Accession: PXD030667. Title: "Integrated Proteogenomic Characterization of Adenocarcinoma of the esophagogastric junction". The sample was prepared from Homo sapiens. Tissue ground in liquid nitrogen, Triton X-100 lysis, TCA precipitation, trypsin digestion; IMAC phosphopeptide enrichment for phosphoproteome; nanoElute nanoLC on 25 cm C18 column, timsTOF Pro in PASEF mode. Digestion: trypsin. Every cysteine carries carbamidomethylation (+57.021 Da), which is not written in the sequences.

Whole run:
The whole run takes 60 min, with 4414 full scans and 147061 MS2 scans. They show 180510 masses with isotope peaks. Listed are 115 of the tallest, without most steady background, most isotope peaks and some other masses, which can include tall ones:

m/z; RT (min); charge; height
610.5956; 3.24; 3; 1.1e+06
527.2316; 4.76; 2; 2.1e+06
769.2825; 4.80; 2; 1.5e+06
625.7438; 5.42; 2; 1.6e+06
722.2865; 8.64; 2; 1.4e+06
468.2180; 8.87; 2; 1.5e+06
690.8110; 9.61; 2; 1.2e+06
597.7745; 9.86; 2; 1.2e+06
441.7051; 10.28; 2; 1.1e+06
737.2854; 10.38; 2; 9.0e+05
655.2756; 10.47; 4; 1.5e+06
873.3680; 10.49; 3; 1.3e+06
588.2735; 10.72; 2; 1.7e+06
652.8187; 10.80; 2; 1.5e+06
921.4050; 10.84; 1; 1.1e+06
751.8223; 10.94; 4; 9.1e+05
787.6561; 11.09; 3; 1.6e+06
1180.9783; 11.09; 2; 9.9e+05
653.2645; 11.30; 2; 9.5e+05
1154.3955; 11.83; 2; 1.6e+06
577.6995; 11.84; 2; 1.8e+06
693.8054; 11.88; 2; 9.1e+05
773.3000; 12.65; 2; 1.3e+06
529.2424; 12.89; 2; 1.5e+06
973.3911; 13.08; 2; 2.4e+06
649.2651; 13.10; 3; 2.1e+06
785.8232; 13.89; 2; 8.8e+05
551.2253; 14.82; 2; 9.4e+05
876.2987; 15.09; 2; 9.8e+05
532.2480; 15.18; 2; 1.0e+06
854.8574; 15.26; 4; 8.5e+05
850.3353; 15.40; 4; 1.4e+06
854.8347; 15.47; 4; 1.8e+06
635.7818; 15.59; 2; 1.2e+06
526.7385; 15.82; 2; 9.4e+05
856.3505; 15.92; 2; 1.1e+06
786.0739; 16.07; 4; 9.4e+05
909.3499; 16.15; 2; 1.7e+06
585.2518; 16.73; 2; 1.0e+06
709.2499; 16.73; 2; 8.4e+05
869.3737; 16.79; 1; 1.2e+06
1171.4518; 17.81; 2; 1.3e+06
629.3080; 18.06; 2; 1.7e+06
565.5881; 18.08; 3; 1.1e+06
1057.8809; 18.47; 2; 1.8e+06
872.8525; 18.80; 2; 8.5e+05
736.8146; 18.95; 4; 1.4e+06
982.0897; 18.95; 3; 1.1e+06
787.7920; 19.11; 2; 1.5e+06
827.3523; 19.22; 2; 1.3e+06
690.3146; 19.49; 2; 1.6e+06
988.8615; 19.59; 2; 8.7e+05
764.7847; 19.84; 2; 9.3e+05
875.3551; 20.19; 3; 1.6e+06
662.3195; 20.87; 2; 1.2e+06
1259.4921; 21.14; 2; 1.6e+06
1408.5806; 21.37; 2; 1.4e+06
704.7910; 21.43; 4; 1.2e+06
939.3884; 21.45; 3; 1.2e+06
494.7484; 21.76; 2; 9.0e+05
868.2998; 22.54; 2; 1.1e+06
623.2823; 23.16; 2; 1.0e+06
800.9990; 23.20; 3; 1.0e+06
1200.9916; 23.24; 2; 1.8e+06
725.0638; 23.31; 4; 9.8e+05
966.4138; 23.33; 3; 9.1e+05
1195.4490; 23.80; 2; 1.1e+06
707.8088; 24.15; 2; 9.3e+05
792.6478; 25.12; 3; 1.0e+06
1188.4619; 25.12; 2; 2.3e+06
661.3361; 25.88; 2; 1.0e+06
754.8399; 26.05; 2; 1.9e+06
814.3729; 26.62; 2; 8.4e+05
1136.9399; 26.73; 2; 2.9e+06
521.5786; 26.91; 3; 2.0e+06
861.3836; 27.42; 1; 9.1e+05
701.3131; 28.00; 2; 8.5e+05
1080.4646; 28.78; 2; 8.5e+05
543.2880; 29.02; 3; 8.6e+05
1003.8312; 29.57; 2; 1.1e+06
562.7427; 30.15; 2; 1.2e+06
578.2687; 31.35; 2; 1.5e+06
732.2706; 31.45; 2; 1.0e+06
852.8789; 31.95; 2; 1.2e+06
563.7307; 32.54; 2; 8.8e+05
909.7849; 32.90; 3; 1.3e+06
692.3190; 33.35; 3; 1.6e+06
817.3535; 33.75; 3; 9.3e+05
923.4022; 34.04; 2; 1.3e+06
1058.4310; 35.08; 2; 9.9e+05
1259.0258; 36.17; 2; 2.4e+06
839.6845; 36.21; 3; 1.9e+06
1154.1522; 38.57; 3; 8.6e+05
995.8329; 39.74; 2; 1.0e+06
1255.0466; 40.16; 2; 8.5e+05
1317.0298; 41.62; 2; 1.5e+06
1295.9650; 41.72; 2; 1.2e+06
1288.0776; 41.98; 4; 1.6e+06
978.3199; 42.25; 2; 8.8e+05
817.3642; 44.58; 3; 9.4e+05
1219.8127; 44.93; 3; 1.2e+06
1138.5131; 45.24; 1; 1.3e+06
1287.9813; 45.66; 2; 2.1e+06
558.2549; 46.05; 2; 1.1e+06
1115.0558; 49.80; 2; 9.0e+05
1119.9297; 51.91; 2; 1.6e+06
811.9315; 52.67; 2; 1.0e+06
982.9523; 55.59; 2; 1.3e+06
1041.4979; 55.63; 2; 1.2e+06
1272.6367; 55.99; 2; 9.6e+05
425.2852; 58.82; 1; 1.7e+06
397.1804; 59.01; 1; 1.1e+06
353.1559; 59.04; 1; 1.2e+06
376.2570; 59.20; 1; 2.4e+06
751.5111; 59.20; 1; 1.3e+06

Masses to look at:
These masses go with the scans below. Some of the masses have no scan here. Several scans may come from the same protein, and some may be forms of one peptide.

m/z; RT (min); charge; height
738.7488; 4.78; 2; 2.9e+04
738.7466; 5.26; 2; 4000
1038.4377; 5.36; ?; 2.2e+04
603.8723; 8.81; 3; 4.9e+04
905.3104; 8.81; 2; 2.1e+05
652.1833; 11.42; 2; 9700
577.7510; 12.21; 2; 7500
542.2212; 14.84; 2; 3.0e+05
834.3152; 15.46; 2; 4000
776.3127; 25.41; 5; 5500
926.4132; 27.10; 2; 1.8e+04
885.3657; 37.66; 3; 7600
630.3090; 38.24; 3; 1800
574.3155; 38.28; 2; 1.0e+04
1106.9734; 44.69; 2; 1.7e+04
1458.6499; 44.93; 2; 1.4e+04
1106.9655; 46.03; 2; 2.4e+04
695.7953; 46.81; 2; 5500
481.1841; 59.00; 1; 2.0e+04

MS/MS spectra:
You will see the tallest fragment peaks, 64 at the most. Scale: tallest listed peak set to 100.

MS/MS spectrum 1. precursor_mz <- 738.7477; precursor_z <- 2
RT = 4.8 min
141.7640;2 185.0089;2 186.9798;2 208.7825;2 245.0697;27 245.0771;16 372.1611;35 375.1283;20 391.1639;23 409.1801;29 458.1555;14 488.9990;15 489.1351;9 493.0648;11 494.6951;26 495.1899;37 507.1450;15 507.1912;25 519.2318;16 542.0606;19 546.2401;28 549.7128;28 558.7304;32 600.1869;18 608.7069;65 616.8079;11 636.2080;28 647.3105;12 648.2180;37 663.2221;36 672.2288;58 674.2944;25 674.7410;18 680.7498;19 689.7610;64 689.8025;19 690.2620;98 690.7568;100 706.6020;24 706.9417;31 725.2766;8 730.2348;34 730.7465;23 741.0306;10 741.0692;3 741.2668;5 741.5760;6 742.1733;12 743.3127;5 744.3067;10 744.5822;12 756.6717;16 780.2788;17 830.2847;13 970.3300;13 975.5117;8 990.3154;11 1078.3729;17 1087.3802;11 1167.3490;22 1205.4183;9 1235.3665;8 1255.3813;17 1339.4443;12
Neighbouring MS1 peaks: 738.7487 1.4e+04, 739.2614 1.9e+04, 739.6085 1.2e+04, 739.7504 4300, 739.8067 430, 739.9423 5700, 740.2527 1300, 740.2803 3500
Call: HSSPHQS(ph)EDEED
Confidence in the match: near certain, 99%
Labelled peaks: y(2)-H2O = 245.0771; b(7)-H3PO4++ = 372.1611; b(4) = 409.1801; b(5) = 546.2401; b(10)-H3PO4++ = 558.7304; y(5) = 636.2080; b(11)-H2O++ = 663.2221; b(11)++ = 672.2288; b(6) = 674.2944; precursor-H3PO4++ = 689.7610; precursor-H3PO4++ isotope = 690.2620; precursor-NH3++ = 730.2348; b(7)-H3PO4 = 743.3127; b(8) = 970.3300; y(10)-NH3 = 1235.3665; y(11) = 1339.4443

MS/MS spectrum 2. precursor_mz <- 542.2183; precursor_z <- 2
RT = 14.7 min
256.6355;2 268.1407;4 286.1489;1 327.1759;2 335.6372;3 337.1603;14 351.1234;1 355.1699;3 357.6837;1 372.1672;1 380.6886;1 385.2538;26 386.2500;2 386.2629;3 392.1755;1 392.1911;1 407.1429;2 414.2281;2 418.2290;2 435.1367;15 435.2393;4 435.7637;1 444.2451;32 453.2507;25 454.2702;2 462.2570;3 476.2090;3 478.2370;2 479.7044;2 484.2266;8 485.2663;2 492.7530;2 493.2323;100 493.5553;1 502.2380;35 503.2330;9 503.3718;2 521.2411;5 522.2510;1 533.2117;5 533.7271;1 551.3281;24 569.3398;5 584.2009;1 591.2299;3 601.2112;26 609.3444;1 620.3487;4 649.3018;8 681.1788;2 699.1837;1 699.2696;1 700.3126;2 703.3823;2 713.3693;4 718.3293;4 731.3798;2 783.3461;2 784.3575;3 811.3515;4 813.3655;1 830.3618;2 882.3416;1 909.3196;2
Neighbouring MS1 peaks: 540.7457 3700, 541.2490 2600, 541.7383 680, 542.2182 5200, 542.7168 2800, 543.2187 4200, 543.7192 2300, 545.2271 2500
Call: unassigned

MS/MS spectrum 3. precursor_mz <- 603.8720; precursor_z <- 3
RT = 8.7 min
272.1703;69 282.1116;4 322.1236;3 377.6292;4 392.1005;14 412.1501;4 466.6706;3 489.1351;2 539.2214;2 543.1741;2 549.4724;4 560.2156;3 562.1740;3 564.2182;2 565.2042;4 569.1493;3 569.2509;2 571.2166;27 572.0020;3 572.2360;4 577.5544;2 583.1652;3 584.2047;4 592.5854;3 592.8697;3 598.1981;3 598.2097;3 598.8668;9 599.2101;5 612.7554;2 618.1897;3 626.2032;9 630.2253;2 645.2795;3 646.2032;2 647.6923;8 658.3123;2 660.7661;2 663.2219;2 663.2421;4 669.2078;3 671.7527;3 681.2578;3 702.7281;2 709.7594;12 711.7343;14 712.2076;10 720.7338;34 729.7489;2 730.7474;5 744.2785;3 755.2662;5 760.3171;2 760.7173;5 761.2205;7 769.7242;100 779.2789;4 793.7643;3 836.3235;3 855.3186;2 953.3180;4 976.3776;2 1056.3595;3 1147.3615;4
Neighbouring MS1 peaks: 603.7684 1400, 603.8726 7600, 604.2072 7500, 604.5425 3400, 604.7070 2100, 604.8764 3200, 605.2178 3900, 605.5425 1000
Call: HSS(ph)PHQS(ph)EDEEDPR
Confidence in the match: very likely, 85%
Alternatives: HS(ph)SPHQS(ph)EDEEDPR, long shot, 15%
Labelled peaks for the leading candidate: y(2) = 272.1703; b(6)++ = 377.6292; b(3) = 392.1005; b(7)-H3PO4++ = 412.1501; precursor-H3PO4+++ = 571.2166; b(9)++ = 583.1652; y(9)-NH3++ = 584.2047; precursor-NH3+++ = 598.1981; a(5) = 598.2097; b(5) = 626.2032; y(5) = 645.2795; b(10)++ = 647.6923; y(11)-H3PO4++ = 660.7661; b(11)-H3PO4++ = 663.2219; y(11)++ = 709.7594; b(11)++ = 712.2076; b(12)-H3PO4++ = 720.7338; y(12)-H3PO4++ = 744.2785; y(6) = 760.3171; b(12)-H2O++ = 760.7173; b(12)-NH3++ = 761.2205; b(12)++ = 769.7242; y(8) = 1056.3595

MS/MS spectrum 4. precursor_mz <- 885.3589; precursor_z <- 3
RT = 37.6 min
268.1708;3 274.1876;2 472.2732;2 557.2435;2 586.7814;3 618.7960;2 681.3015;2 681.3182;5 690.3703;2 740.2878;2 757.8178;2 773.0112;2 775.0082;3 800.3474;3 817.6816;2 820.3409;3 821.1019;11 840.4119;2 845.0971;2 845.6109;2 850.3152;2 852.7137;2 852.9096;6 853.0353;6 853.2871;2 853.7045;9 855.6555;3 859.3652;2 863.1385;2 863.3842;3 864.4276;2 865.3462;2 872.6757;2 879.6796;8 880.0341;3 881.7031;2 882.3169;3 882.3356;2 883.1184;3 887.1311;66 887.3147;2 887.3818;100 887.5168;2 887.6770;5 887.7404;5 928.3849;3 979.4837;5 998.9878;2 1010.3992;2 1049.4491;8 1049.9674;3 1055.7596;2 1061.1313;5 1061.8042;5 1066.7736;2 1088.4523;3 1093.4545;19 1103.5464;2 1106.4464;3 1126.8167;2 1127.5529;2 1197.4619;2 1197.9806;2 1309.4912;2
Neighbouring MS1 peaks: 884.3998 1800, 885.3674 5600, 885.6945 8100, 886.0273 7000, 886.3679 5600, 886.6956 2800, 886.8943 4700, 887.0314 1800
Call: CGDSHPES(ph)PVGFGHMSTTGCVLNK
Confidence in the match: toss-up, 55%
Alternatives: other, toss-up, 45%
Labelled peaks: y(6) = 690.3703; precursor-H3PO4+++ = 852.7137; y(16)++ = 852.9096; precursor-NH3+++ = 879.6796; y(9) = 979.4837; y(19)++ = 1049.4491; b(22)++ = 1197.4619

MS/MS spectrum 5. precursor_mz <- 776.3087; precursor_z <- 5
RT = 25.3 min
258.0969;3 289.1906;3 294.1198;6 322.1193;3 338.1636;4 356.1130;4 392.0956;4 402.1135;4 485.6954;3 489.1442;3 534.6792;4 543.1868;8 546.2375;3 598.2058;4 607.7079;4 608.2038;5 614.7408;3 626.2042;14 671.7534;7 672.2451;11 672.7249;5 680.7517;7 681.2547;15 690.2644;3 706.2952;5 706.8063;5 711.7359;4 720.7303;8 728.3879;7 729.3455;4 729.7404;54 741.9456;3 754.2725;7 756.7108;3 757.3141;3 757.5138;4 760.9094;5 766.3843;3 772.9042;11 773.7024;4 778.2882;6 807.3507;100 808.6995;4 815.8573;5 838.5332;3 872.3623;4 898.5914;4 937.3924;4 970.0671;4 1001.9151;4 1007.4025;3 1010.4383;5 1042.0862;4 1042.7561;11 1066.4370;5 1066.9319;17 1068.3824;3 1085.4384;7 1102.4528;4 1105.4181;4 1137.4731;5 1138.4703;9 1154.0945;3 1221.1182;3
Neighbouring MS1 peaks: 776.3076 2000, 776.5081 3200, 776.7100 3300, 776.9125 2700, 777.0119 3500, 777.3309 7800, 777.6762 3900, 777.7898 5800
Call: HS(ph)SPHQSEDEEDPRN(deam)GPLEEDGERYDEDEEAAK
Confidence in the match: toss-up, 45%
Alternatives: HSS(ph)PHQSEDEEDPRNGPLEEDGERYDEDEEAAK via the M+1 peak, long shot, 25%; HS(ph)SPHQSEDEEDPRNGPLEEDGERYDEDEEAAK via the M+1 peak, long shot, 20%
Labelled peaks for the leading candidate: y(3) = 289.1906; b(3)-H3PO4 = 294.1198; b(3) = 392.0956; b(4) = 489.1442; b(9)-NH3++ = 534.6792; b(9)++ = 543.1868; b(10)++ = 607.7079; b(5)-H2O = 608.2038; b(5) = 626.2042; b(12)-H3PO4++ = 680.7517; y(12)++ = 706.2952; b(12)-H2O++ = 720.7303; b(12)++ = 729.7404; b(6) = 754.2725; precursor-H3PO4^5 = 756.7108; precursor-NH3^5 = 772.9042; y(21)+++ = 807.3507; b(8)-H3PO4 = 872.3623; y(25)+++ = 970.0671; y(27)+++ = 1042.0862; b(29)+++ = 1154.0945

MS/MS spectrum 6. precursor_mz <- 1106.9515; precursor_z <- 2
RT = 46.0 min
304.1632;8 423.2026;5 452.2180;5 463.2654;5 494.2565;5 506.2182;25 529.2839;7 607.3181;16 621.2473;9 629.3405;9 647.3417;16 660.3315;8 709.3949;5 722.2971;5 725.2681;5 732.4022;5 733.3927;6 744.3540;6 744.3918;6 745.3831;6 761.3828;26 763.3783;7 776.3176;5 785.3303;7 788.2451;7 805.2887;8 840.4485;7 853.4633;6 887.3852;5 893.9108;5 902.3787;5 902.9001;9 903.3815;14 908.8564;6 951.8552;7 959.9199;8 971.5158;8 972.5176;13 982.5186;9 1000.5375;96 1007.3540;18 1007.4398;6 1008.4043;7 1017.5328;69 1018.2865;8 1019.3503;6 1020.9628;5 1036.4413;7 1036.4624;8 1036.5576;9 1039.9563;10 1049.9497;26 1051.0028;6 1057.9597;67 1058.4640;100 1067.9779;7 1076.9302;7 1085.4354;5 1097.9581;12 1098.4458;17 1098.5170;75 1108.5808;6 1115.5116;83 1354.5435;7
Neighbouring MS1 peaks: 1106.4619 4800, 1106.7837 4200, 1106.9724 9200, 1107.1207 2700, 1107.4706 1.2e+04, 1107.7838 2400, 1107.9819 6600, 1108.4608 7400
Call: TPLSFTNPLHSDDS(ph)DSDER
Confidence in the match: very likely, 95%
Labelled peaks: y(2) = 304.1632; y(4) = 506.2182; y(5) = 621.2473; b(6)-H2O = 629.3405; b(6) = 647.3417; internal-PLSFTN = 660.3315; a(7) = 733.3927; b(7)-NH3 = 744.3540; b(7) = 761.3828; y(14)-H3PO4++ = 785.3303; y(6) = 788.2451; y(7)-H3PO4 = 805.2887; y(16)-H3PO4++ = 902.3787; b(9) = 971.5158; y(9)-H3PO4 = 1007.3540; y(18)-H3PO4++ = 1007.4398; y(8) = 1018.2865; precursor-H3PO4++ = 1057.9597; precursor-H3PO4++ isotope = 1058.4640; precursor-H2O++ = 1097.9581; precursor-NH3++ = 1098.4458; b(10) = 1108.5808; y(12)-H3PO4 = 1354.5435

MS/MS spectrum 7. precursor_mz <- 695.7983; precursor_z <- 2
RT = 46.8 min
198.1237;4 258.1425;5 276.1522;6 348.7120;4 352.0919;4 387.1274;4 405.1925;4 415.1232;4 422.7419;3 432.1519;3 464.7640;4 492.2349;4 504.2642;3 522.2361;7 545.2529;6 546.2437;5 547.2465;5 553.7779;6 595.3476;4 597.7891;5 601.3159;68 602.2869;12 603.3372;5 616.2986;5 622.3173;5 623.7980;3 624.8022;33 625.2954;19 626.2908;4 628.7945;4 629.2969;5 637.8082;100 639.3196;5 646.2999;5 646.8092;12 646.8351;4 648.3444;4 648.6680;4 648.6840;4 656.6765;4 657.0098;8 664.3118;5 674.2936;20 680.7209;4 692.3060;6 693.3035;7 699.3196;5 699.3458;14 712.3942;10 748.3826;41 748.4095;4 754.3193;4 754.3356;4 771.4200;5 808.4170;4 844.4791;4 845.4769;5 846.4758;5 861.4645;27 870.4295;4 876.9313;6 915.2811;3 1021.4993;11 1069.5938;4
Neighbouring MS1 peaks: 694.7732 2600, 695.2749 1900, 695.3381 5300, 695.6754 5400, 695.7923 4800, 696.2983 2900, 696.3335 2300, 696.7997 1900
Call: S(ph)TTCLFPVEEK
Confidence in the match: likely, 75%
Alternatives: ST(ph)TCLFPVEEK, long shot, 20%
Labelled peaks for the leading candidate: y(2)-H2O = 258.1425; y(2) = 276.1522; b(3)-H2O = 352.0919; y(3) = 405.1925; b(4)-H3PO4 = 432.1519; y(4) = 504.2642; internal-TCLF = 522.2361; y(5) = 601.3159; precursor-H3PO4++ = 646.8092; b(6)-H3PO4 = 692.3060; y(6) = 748.3826; y(7) = 861.4645; y(8) = 1021.4993

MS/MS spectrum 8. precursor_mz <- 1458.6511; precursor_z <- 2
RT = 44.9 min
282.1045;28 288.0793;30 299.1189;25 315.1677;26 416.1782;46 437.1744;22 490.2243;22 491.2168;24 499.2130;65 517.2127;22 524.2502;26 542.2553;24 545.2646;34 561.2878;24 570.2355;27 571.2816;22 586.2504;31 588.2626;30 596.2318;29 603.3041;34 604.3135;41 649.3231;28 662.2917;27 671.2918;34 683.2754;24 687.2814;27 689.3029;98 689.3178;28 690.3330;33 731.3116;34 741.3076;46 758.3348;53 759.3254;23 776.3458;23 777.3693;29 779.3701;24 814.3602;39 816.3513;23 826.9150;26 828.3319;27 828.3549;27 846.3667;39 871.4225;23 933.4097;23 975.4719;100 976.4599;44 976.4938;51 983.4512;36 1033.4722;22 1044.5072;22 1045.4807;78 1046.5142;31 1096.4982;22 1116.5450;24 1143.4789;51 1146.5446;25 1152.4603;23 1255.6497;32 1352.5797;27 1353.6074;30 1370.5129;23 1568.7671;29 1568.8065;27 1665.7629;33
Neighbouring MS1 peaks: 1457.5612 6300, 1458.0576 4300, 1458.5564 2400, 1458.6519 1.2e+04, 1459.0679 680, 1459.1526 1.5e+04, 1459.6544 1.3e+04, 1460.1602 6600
Call: NSVDTATSSSLSTPSEPLS(ph)PTSSLGEER
Confidence in the match: likely, 65%
Alternatives: NSVDTATSSSLST(ph)PSEPLSPTSSLGEER, long shot, 10%; other, long shot, 25%
Labelled peaks for the leading candidate: b(4) = 416.1782; y(4) = 490.2243; b(5)-H2O = 499.2130; b(6) = 588.2626; y(5) = 603.3041; b(7)-H2O = 671.2918; b(7) = 689.3029; y(6) = 690.3330; b(8)-H2O = 758.3348; b(8)-NH3 = 759.3254; b(8) = 776.3458; y(7) = 777.3693; y(9) = 975.4719; y(10)-H3PO4 = 1044.5072; b(11)-H2O = 1045.4807; y(15) = 1665.7629

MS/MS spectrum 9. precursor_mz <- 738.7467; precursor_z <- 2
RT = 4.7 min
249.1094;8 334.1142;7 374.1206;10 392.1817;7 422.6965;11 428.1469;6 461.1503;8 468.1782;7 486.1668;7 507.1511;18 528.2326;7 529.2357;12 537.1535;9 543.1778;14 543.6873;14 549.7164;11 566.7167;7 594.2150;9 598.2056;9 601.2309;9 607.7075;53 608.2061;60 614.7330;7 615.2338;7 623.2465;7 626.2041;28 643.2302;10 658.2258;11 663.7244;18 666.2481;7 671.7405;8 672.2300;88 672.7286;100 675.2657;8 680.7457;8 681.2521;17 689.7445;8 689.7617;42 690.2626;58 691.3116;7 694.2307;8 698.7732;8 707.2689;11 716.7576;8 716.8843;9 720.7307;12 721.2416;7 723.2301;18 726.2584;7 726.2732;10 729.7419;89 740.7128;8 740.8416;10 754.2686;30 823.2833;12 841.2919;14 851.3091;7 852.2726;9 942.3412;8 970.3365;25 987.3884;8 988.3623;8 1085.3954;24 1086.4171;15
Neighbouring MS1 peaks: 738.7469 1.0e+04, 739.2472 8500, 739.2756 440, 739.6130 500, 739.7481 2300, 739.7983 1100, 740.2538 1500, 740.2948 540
Call: HSS(ph)PHQSEDEED
Confidence in the match: likely, 70%
Alternatives: HS(ph)SPHQSEDEED, long shot, 30%
Labelled peaks for the leading candidate: y(3)-H2O = 374.1206; internal-SEDE = 461.1503; y(8)-NH3++ = 486.1668; y(4) = 507.1511; b(5)-H3PO4 = 528.2326; b(9)++ = 543.1778; b(10)++ = 607.7075; b(5)-H2O = 608.2061; b(11)-H3PO4++ = 623.2465; b(5) = 626.2041; b(11)-NH3++ = 663.7244; b(11)++ = 672.2300; b(11)++ isotope = 672.7286; precursor-H3PO4++ = 689.7617; precursor-H3PO4++ isotope = 690.2626; y(6) = 723.2301; a(6) = 726.2732; precursor-H2O++ = 729.7419; b(6) = 754.2686; b(7)-H2O = 823.2833; b(7) = 841.2919; a(8) = 942.3412; b(8) = 970.3365; b(9)-H3PO4 = 987.3884; y(8) = 988.3623; y(9) = 1085.3954

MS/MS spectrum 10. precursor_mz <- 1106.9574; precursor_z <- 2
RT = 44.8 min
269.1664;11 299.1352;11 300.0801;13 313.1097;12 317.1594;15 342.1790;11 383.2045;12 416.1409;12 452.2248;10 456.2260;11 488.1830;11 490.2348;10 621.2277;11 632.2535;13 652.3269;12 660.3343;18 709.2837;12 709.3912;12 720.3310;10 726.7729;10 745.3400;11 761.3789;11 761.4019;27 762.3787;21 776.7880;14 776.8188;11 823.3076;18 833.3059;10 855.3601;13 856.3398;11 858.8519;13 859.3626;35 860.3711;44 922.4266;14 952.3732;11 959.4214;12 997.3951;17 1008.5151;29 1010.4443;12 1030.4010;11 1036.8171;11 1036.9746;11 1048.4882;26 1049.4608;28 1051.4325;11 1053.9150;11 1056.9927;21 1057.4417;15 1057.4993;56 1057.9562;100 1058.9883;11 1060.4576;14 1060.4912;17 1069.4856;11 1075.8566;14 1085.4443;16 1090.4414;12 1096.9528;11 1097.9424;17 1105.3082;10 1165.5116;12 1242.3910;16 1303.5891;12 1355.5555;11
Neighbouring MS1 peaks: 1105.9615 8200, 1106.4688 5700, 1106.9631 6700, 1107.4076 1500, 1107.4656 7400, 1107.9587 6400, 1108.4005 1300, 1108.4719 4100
Call: TPLSFTNPLHS(ph)DDSDSDER
Confidence in the match: toss-up, 60%
Alternatives: other, toss-up, 40%
Labelled peaks: y(12)++ = 726.7729; b(7) = 761.3789; y(7) = 823.3076; y(15)-H3PO4++ = 858.8519; precursor-H3PO4++ = 1057.9562; precursor-H2O++ = 1097.9424; y(10) = 1242.3910

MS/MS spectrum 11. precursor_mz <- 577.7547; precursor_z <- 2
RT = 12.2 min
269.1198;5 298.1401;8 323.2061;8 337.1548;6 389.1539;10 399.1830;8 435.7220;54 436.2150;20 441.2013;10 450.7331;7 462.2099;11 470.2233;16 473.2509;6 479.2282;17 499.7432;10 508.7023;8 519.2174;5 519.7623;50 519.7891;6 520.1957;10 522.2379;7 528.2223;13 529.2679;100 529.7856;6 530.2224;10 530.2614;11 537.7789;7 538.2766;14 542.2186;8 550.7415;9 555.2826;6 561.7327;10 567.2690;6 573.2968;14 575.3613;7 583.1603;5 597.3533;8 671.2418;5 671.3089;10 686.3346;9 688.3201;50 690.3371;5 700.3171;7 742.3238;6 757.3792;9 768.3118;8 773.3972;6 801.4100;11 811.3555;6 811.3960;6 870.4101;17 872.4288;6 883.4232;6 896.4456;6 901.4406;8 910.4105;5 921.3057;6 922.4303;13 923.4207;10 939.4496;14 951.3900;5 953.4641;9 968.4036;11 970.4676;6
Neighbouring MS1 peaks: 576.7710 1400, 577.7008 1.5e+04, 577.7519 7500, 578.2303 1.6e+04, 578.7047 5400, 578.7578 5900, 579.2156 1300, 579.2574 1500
Call: VSS(ph)LDTSTHK
Confidence in the match: very likely, 85%
Alternatives: VS(ph)SLDTSTHK, long shot, 10%
Labelled peaks for the leading candidate: y(8)-H3PO4++ = 435.7220; y(9)-H3PO4++ = 479.2282; y(9)-H2O++ = 519.2174; y(9)++ = 528.2223; y(5)-H2O = 555.2826; y(5) = 573.2968; y(6) = 688.3201; y(7) = 801.4100; y(8) = 968.4036

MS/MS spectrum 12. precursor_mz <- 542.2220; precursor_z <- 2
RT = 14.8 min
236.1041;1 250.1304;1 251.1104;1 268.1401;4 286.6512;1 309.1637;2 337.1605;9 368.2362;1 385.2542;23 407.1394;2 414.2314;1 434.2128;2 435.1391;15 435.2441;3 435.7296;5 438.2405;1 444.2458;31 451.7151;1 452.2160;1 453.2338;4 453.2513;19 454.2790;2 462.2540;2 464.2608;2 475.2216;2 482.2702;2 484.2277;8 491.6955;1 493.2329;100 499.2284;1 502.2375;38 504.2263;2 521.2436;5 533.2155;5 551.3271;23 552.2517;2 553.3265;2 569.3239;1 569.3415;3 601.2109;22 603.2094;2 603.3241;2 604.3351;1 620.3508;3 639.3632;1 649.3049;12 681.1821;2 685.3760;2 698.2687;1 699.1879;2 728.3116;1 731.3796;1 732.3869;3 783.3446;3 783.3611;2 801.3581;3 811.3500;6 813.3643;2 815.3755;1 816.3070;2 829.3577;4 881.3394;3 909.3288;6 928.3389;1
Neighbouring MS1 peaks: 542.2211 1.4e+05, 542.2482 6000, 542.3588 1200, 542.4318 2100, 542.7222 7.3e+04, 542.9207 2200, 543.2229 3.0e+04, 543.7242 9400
Call: unassigned

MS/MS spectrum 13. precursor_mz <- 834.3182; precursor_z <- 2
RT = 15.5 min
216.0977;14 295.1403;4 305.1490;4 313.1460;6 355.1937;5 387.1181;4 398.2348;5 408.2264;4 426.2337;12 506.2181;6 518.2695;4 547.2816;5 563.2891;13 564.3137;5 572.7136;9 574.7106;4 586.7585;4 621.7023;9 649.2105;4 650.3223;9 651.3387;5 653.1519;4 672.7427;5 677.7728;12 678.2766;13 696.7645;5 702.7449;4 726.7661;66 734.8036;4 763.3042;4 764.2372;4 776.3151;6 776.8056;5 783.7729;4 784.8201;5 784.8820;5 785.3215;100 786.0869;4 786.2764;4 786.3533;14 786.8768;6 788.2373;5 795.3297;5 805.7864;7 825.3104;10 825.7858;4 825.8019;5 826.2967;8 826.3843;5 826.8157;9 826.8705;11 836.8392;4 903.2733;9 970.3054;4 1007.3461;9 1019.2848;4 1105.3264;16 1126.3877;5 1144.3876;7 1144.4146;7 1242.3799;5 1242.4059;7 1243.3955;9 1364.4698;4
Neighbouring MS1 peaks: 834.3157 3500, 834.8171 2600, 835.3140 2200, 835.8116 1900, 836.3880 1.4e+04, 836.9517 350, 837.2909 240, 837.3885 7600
Call: TNPLHSDDS(ph)DSDER
Confidence in the match: very likely, 95%
Labelled peaks: b(2) = 216.0977; b(3)-H2O = 295.1403; b(3) = 313.1460; a(4) = 398.2348; b(4)-H2O = 408.2264; b(4) = 426.2337; y(4) = 506.2181; b(5) = 563.2891; y(10)-H3PO4++ = 572.7136; y(10)++ = 621.7023; b(6) = 650.3223; y(12)-H3PO4++ = 677.7728; y(12)-H3PO4++ isotope = 678.2766; y(12)++ = 726.7661; y(13)-H3PO4++ = 734.8036; precursor-H3PO4++ = 785.3215; y(6) = 788.2373; precursor-H2O++ = 825.3104; precursor-NH3++ = 825.8019; precursor-NH3++ isotope = 826.2967; y(7) = 903.2733; y(9)-H3PO4 = 1007.3461; y(9) = 1105.3264; b(10)-H2O = 1144.3876; y(10)-H3PO4 = 1144.4146; y(10) = 1242.3799; b(12) = 1364.4698

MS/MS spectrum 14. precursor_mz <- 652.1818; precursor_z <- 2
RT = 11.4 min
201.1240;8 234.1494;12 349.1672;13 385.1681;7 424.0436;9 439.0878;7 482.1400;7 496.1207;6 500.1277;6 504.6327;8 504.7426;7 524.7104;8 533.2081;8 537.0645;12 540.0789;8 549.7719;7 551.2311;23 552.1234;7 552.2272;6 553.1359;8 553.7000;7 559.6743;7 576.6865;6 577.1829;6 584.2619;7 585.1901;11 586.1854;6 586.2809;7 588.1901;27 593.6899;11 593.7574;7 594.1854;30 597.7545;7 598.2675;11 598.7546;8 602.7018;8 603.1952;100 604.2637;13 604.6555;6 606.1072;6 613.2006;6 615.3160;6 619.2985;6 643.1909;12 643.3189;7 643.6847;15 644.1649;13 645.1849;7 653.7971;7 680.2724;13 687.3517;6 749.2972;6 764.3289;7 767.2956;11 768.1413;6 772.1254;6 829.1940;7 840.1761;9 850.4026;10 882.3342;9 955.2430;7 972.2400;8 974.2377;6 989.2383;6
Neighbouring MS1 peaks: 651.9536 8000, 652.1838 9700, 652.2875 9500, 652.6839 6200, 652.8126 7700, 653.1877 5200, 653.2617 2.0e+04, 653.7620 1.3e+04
Call: S(ph)ES(ph)DSSDSDSK
Confidence in the match: long shot, 20%
Alternatives: S(ph)ESDS(ph)SDSDSK, long shot, 15%; SES(ph)DS(ph)SDSDSK, long shot, 15%; S(ph)ESDSS(ph)DSDSK, long shot, 15%; other, long shot, 35%
Labelled peaks for the leading candidate: y(2) = 234.1494; y(3) = 349.1672; y(5) = 551.2311; y(10)-H2O++ = 559.6743; precursor-H3PO4++ = 603.1952; precursor-H2O++ = 643.1909; b(9)-H3PO4 = 972.2400

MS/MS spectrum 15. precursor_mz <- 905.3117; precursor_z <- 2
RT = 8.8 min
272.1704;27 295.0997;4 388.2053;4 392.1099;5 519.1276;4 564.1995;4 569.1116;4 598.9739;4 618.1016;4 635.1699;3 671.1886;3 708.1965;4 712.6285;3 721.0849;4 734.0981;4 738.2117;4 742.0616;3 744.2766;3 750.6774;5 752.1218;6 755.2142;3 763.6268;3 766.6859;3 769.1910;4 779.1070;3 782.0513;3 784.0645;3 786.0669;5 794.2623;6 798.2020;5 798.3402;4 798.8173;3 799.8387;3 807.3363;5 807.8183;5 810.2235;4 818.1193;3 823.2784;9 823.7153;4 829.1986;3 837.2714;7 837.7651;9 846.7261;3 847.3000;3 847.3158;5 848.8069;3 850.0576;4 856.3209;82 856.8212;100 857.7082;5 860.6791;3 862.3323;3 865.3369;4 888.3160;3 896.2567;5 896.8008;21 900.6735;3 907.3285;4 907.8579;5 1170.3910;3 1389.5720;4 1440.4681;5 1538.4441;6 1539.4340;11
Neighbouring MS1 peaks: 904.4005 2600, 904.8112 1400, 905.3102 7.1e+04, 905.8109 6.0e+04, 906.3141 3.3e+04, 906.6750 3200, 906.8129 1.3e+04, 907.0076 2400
Call: HSS(ph)PHQS(ph)EDEEDPR
Confidence in the match: toss-up, 55%
Alternatives: other, toss-up, 45%
Labelled peaks: y(2) = 272.1704; y(12)-H3PO4++ = 744.2766; b(7)-H3PO4 = 823.2784; precursor-H3PO4++ = 856.3209; precursor-H3PO4++ isotope = 856.8212; precursor-NH3++ = 896.8008; b(12)-H3PO4 = 1440.4681; b(12) = 1538.4441

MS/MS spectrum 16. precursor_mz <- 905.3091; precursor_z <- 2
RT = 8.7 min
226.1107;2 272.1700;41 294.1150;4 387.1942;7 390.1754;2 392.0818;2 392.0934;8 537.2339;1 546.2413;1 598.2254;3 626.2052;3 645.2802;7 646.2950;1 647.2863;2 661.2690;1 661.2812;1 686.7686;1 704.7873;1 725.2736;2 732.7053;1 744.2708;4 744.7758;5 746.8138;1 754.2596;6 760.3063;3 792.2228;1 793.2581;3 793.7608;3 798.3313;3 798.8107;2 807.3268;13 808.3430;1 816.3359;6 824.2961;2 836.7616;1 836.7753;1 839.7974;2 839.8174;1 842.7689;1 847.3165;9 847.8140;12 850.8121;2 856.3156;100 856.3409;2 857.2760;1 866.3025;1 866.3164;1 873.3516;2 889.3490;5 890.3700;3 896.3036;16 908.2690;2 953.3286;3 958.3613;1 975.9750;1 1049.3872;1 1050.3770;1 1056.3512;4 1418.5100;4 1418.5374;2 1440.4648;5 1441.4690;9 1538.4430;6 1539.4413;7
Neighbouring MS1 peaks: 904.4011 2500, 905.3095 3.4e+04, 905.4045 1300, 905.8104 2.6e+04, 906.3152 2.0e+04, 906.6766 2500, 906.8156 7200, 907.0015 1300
The same neutral mass as scan 3, at another charge and at about the same time. Shared peaks include scan 3's b(3), b(5), y(2), y(5), y(6) and y(8).
Call: HSS(ph)PHQS(ph)EDEEDPR
Confidence in the match: near certain, 99%
Labelled peaks: y(2) = 272.1700; b(3)-H3PO4 = 294.1150; y(3) = 387.1942; b(3) = 392.0934; b(5) = 626.2052; y(5) = 645.2802; y(12)-H3PO4++ = 744.2708; y(12)-H3PO4++ isotope = 744.7758; b(6) = 754.2596; y(6) = 760.3063; y(12)++ = 793.2581; y(12)++ isotope = 793.7608; y(13)++ = 836.7753; precursor-H3PO4++ = 856.3156; y(7) = 889.3490; precursor-H2O++ = 896.3036; y(8)-H3PO4 = 958.3613; y(8) = 1056.3512; y(11) = 1418.5100; b(12)-H3PO4 = 1440.4648; b(12) = 1538.4430; b(12) isotope = 1539.4413

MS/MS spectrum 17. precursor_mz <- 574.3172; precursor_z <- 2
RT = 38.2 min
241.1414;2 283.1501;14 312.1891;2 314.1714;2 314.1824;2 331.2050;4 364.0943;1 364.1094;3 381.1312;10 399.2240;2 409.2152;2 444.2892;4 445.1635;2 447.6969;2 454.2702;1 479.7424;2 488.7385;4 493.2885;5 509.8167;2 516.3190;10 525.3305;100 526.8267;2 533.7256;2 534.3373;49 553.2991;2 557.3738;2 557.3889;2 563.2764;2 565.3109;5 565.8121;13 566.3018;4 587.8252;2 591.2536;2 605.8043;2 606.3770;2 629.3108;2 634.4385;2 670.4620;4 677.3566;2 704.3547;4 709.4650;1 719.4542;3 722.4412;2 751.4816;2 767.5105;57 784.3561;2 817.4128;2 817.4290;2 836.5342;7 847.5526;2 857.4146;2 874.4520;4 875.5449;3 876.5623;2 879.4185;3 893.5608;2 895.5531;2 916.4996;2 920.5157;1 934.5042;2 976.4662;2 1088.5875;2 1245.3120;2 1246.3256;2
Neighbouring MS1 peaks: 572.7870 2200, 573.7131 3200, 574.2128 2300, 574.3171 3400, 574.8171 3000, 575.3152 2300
Call: RGS(ph)PLLIGVR
Confidence in the match: near certain, 99%
Labelled peaks: b(3)-H3PO4 = 283.1501; y(3)-NH3 = 314.1824; y(3) = 331.2050; b(3)-NH3 = 364.0943; b(3) = 381.1312; b(7)++ = 409.2152; y(4) = 444.2892; b(5)-H3PO4 = 493.2885; precursor-H3PO4++ = 525.3305; y(5) = 557.3738; precursor-H2O++ = 565.3109; precursor-NH3++ = 565.8121; b(5) = 591.2536; b(6)-H3PO4 = 606.3770; y(6) = 670.4620; b(6) = 704.3547; b(7)-H3PO4 = 719.4542; y(7) = 767.5105; b(7) = 817.4290; y(8)-H3PO4 = 836.5342; b(8)-NH3 = 857.4146; b(8) = 874.4520; b(9)-H3PO4 = 875.5449; y(9)-H3PO4 = 893.5608; y(8)-H2O = 916.4996; y(8) = 934.5042

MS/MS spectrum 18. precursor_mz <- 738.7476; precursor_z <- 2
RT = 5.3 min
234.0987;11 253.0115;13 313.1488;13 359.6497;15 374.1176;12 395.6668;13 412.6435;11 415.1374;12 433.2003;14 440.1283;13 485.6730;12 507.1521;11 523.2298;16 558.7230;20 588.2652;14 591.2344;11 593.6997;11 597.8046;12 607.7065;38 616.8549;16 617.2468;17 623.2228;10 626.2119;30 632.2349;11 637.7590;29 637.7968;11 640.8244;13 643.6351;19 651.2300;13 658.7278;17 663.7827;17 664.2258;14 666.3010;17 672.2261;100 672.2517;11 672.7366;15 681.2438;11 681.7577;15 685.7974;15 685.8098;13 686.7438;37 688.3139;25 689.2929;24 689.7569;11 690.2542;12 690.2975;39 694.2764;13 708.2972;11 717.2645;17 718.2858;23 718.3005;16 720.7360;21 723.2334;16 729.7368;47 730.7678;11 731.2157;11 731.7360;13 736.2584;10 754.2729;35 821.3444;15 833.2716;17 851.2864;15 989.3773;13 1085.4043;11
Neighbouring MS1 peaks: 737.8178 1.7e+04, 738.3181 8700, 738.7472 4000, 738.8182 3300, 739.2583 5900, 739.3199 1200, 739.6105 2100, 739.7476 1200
Relative to scan 16, the neutral mass is about 333.12 Da lighter. The peaks in common include that scan's b(5) and b(6). Moved by the same mass: scan 16's y(8) to 723.2334 (y(6) here), y(11) to 1085.4043 (y(9) here).
Call: HSS(ph)PHQSEDEED
Confidence in the match: likely, 70%
Alternatives: HS(ph)SPHQSEDEED, long shot, 30%
Labelled peaks for the leading candidate: y(3)-H2O = 374.1176; b(7)-NH3++ = 412.6435; b(8)++ = 485.6730; y(4) = 507.1521; b(10)-H3PO4++ = 558.7230; b(10)++ = 607.7065; b(5) = 626.2119; b(11)++ = 672.2261; precursor-H3PO4++ = 689.7569; precursor-H3PO4++ isotope = 690.2542; internal-PHQSED = 694.2764; y(6) = 723.2334; precursor-H2O++ = 729.7368; b(6)-H2O = 736.2584; b(6) = 754.2729; y(7)-H2O = 833.2716; y(7) = 851.2864; y(9) = 1085.4043

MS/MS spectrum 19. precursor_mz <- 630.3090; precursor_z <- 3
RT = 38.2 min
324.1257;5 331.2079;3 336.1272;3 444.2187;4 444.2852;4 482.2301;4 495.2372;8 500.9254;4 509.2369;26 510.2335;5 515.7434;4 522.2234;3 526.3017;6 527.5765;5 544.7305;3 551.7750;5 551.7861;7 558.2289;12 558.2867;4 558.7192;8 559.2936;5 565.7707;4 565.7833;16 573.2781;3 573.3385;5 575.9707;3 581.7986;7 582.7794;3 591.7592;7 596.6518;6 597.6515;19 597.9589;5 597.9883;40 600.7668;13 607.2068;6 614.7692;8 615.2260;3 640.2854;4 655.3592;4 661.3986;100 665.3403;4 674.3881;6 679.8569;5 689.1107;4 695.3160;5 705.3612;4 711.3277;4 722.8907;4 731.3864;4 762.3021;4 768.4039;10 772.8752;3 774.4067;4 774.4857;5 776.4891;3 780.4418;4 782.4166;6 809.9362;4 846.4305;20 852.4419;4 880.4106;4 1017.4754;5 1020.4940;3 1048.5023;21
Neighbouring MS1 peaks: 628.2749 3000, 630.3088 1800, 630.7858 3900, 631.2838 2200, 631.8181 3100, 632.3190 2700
Call: SEHKLS(ph)TDHIPILYR
Confidence in the match: toss-up, 55%
Alternatives: SEHKLST(ph)DHIPILYR, long shot, 30%
Labelled peaks for the leading candidate: y(5)++ = 331.2079; b(3)-H2O = 336.1272; b(4) = 482.2301; b(9)-H3PO4++ = 509.2369; internal-KLS(ph)T = 510.2335; b(9)++ = 558.2289; y(13)+++ = 558.2867; b(10)-H3PO4++ = 565.7833; precursor-H3PO4+++ = 597.6515; precursor-H3PO4+++ isotope = 597.9883; b(10)++ = 614.7692; y(11)-H3PO4++ = 655.3592; y(5) = 661.3986; b(12)-NH3++ = 711.3277; y(12)++ = 768.4039; y(6) = 774.4857; b(8)-H3PO4 = 880.4106; b(9)-H3PO4 = 1017.4754

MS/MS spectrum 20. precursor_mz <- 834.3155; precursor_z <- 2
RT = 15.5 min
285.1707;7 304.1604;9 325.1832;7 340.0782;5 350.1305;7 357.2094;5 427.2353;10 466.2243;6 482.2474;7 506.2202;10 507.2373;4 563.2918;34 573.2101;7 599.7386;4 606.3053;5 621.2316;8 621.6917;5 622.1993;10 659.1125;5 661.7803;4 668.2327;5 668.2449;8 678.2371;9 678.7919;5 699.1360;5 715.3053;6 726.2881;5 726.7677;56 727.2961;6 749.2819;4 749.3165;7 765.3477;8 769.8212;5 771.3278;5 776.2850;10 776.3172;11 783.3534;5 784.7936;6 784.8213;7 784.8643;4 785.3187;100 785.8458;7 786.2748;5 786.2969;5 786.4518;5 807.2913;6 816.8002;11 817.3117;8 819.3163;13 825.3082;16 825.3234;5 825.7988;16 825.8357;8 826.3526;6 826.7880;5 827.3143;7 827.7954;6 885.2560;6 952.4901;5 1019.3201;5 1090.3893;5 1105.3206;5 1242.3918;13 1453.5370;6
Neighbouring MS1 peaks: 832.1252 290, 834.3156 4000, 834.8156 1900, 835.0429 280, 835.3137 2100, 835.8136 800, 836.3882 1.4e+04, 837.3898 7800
Same precursor as scan 13 and at about the same time. Shared peaks include that scan's b(5), y(4), y(9), y(10), y(10)++ and y(12)++.
Call: TNPLHSDDS(ph)DSDER
Confidence in the match: very likely, 85%
Alternatives: TNPLHS(ph)DDSDSDER, long shot, 10%
Labelled peaks for the leading candidate: y(2) = 304.1604; internal-NPL = 325.1832; y(4) = 506.2202; b(5) = 563.2918; y(10)++ = 621.6917; y(11)++ = 678.2371; y(12)++ = 726.7677; b(7) = 765.3477; precursor-H3PO4++ = 785.3187; precursor-H2O++ = 825.3082; precursor-NH3++ = 825.7988; y(7)-H2O = 885.2560; y(9) = 1105.3206; y(10) = 1242.3918

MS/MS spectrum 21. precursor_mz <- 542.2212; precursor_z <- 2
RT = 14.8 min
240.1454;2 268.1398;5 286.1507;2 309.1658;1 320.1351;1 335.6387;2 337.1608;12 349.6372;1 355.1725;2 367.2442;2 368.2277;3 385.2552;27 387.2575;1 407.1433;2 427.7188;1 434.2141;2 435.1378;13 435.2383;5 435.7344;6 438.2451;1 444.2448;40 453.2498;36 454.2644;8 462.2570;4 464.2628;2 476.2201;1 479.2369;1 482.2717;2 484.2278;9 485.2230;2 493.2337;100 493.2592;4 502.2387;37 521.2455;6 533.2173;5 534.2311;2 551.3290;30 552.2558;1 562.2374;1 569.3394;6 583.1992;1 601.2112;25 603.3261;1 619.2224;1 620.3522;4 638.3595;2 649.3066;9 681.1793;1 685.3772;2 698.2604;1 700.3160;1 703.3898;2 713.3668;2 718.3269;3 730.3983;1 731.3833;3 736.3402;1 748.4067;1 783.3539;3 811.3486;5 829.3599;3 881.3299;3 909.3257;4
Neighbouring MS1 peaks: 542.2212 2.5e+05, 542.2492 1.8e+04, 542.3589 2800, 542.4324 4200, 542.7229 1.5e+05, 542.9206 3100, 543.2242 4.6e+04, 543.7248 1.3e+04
Call: not identified

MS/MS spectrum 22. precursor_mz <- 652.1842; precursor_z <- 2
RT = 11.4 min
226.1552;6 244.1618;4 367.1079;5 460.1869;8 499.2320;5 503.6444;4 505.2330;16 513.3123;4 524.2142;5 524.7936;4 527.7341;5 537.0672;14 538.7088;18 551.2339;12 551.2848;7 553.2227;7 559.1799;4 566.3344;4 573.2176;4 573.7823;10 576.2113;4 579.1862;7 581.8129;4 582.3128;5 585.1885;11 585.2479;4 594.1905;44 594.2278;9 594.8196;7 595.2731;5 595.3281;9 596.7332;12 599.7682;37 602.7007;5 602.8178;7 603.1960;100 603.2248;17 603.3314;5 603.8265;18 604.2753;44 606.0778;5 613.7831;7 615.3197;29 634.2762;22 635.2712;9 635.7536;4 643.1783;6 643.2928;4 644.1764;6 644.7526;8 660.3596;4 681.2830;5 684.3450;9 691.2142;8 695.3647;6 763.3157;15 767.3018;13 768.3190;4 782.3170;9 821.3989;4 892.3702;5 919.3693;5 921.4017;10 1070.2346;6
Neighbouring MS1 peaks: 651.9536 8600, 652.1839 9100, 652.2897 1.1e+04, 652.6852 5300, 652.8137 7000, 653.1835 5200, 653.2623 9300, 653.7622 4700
Call: S(ph)ESDS(ph)SDSDSK
Confidence in the match: long shot, 15%
Alternatives: S(ph)ES(ph)DSSDSDSK, long shot, 10%; S(ph)ESDSS(ph)DSDSK, long shot, 10%; other, likely, 65%
Labelled peaks for the leading candidate: y(5) = 551.2339; precursor-H3PO4++ = 603.1960; precursor-H2O++ = 643.1783; b(9) = 1070.2346

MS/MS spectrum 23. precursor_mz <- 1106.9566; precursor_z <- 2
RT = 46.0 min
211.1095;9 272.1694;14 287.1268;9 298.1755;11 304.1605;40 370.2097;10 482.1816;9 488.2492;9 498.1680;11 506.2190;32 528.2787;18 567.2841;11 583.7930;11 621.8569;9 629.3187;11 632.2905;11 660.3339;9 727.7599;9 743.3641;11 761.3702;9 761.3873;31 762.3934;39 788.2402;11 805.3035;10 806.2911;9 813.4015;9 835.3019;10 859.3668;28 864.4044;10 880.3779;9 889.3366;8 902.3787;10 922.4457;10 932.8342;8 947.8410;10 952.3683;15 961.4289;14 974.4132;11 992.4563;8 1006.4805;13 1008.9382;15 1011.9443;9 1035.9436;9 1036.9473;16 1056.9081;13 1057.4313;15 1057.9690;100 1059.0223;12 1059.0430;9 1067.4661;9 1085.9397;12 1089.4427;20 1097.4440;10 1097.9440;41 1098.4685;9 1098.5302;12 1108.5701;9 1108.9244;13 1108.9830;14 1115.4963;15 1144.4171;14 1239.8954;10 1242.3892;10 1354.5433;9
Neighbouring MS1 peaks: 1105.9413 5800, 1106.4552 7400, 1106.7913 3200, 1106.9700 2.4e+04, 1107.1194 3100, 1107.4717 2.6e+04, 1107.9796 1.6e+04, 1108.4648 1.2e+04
Same precursor as scan 6 and at about the same time. The peaks in common include scan 6's b(7), b(10), y(2), y(4) and y(6).
Call: TPLSFTNPLHSDDS(ph)DSDER
Confidence in the match: likely, 80%
Alternatives: TPLSFTNPLHS(ph)DDSDSDER, long shot, 5%
Labelled peaks for the leading candidate: internal-PLS = 298.1755; y(2) = 304.1605; y(4) = 506.2190; b(5)-H2O = 528.2787; b(6)-H2O = 629.3187; internal-PLSFTN = 660.3339; b(7)-H2O = 743.3641; b(7) = 761.3873; y(6) = 788.2402; y(7)-H3PO4 = 805.3035; b(16)-NH3++ = 889.3366; y(16)-H3PO4++ = 902.3787; precursor-H3PO4++ = 1057.9690; precursor-H2O++ = 1097.9440; b(10) = 1108.5701; y(10)-H3PO4 = 1144.4171; y(10) = 1242.3892; y(12)-H3PO4 = 1354.5433

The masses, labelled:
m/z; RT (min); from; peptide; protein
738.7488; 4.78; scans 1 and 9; HSSPHQS(ph)EDEED; GYS1
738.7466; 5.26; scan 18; HSS(ph)PHQSEDEED (site uncertain); GYS1
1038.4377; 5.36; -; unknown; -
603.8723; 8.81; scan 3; HSS(ph)PHQS(ph)EDEEDPR (site uncertain); GYS1
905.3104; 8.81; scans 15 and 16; HSS(ph)PHQS(ph)EDEEDPR; GYS1
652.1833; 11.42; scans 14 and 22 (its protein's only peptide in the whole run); S(ph)ES(ph)DSSDSDSK (only a guess); DSPP, if the peptide is right (rests on one peptide)
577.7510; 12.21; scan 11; VSS(ph)LDTSTHK (site uncertain); DDX50
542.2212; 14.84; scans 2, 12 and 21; unknown; -
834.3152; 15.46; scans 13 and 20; TNPLHSDDS(ph)DSDER; PTPN12
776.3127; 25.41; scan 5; HS(ph)SPHQSEDEEDPRN(deam)GPLEEDGERYDEDEEAAK (modification uncertain); GYS1
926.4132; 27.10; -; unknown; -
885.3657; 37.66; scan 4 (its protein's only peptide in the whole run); CGDSHPES(ph)PVGFGHMSTTGCVLNK (uncertain); CEPT1, if the peptide is right (rests on one peptide)
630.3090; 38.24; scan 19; SEHKLS(ph)TDHIPILYR (site uncertain); GFPT1
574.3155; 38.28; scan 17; RGS(ph)PLLIGVR; GFPT1 (or a close relative)
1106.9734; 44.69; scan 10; TPLSFTNPLHS(ph)DDSDSDER (uncertain); PTPN12, if the peptide is right
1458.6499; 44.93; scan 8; NSVDTATSSSLSTPSEPLS(ph)PTSSLGEER (uncertain); GYS1, if the peptide is right
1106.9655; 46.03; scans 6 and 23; TPLSFTNPLHSDDS(ph)DSDER; PTPN12
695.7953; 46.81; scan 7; S(ph)TTCLFPVEEK (site uncertain); GFPT1
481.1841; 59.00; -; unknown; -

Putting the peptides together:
- Scans 1, 3, 5, 9, 16 and 18: 3 peptides of Glycogen [starch] synthase, muscle (GYS1, P13807). These scans cover residues 651-683 of its 737 residues. Scans 8 and 15 may belong here too.
- Scans 6, 13, 20 and 23: 2 peptides of Tyrosine-protein phosphatase non-receptor type 12 (PTPN12, Q05209). These scans cover residues 593-611 of its 780 residues. Scan 10 may belong here too.
- Scans 7, 17 and 19: 3 peptides of Glutamine--fructose-6-phosphate aminotransferase [isomerizing] 1 (GFPT1, Q06210). These scans cover residues 203-227 and 261-271 of its 699 residues. 1 of the peptides could also come from a close relative.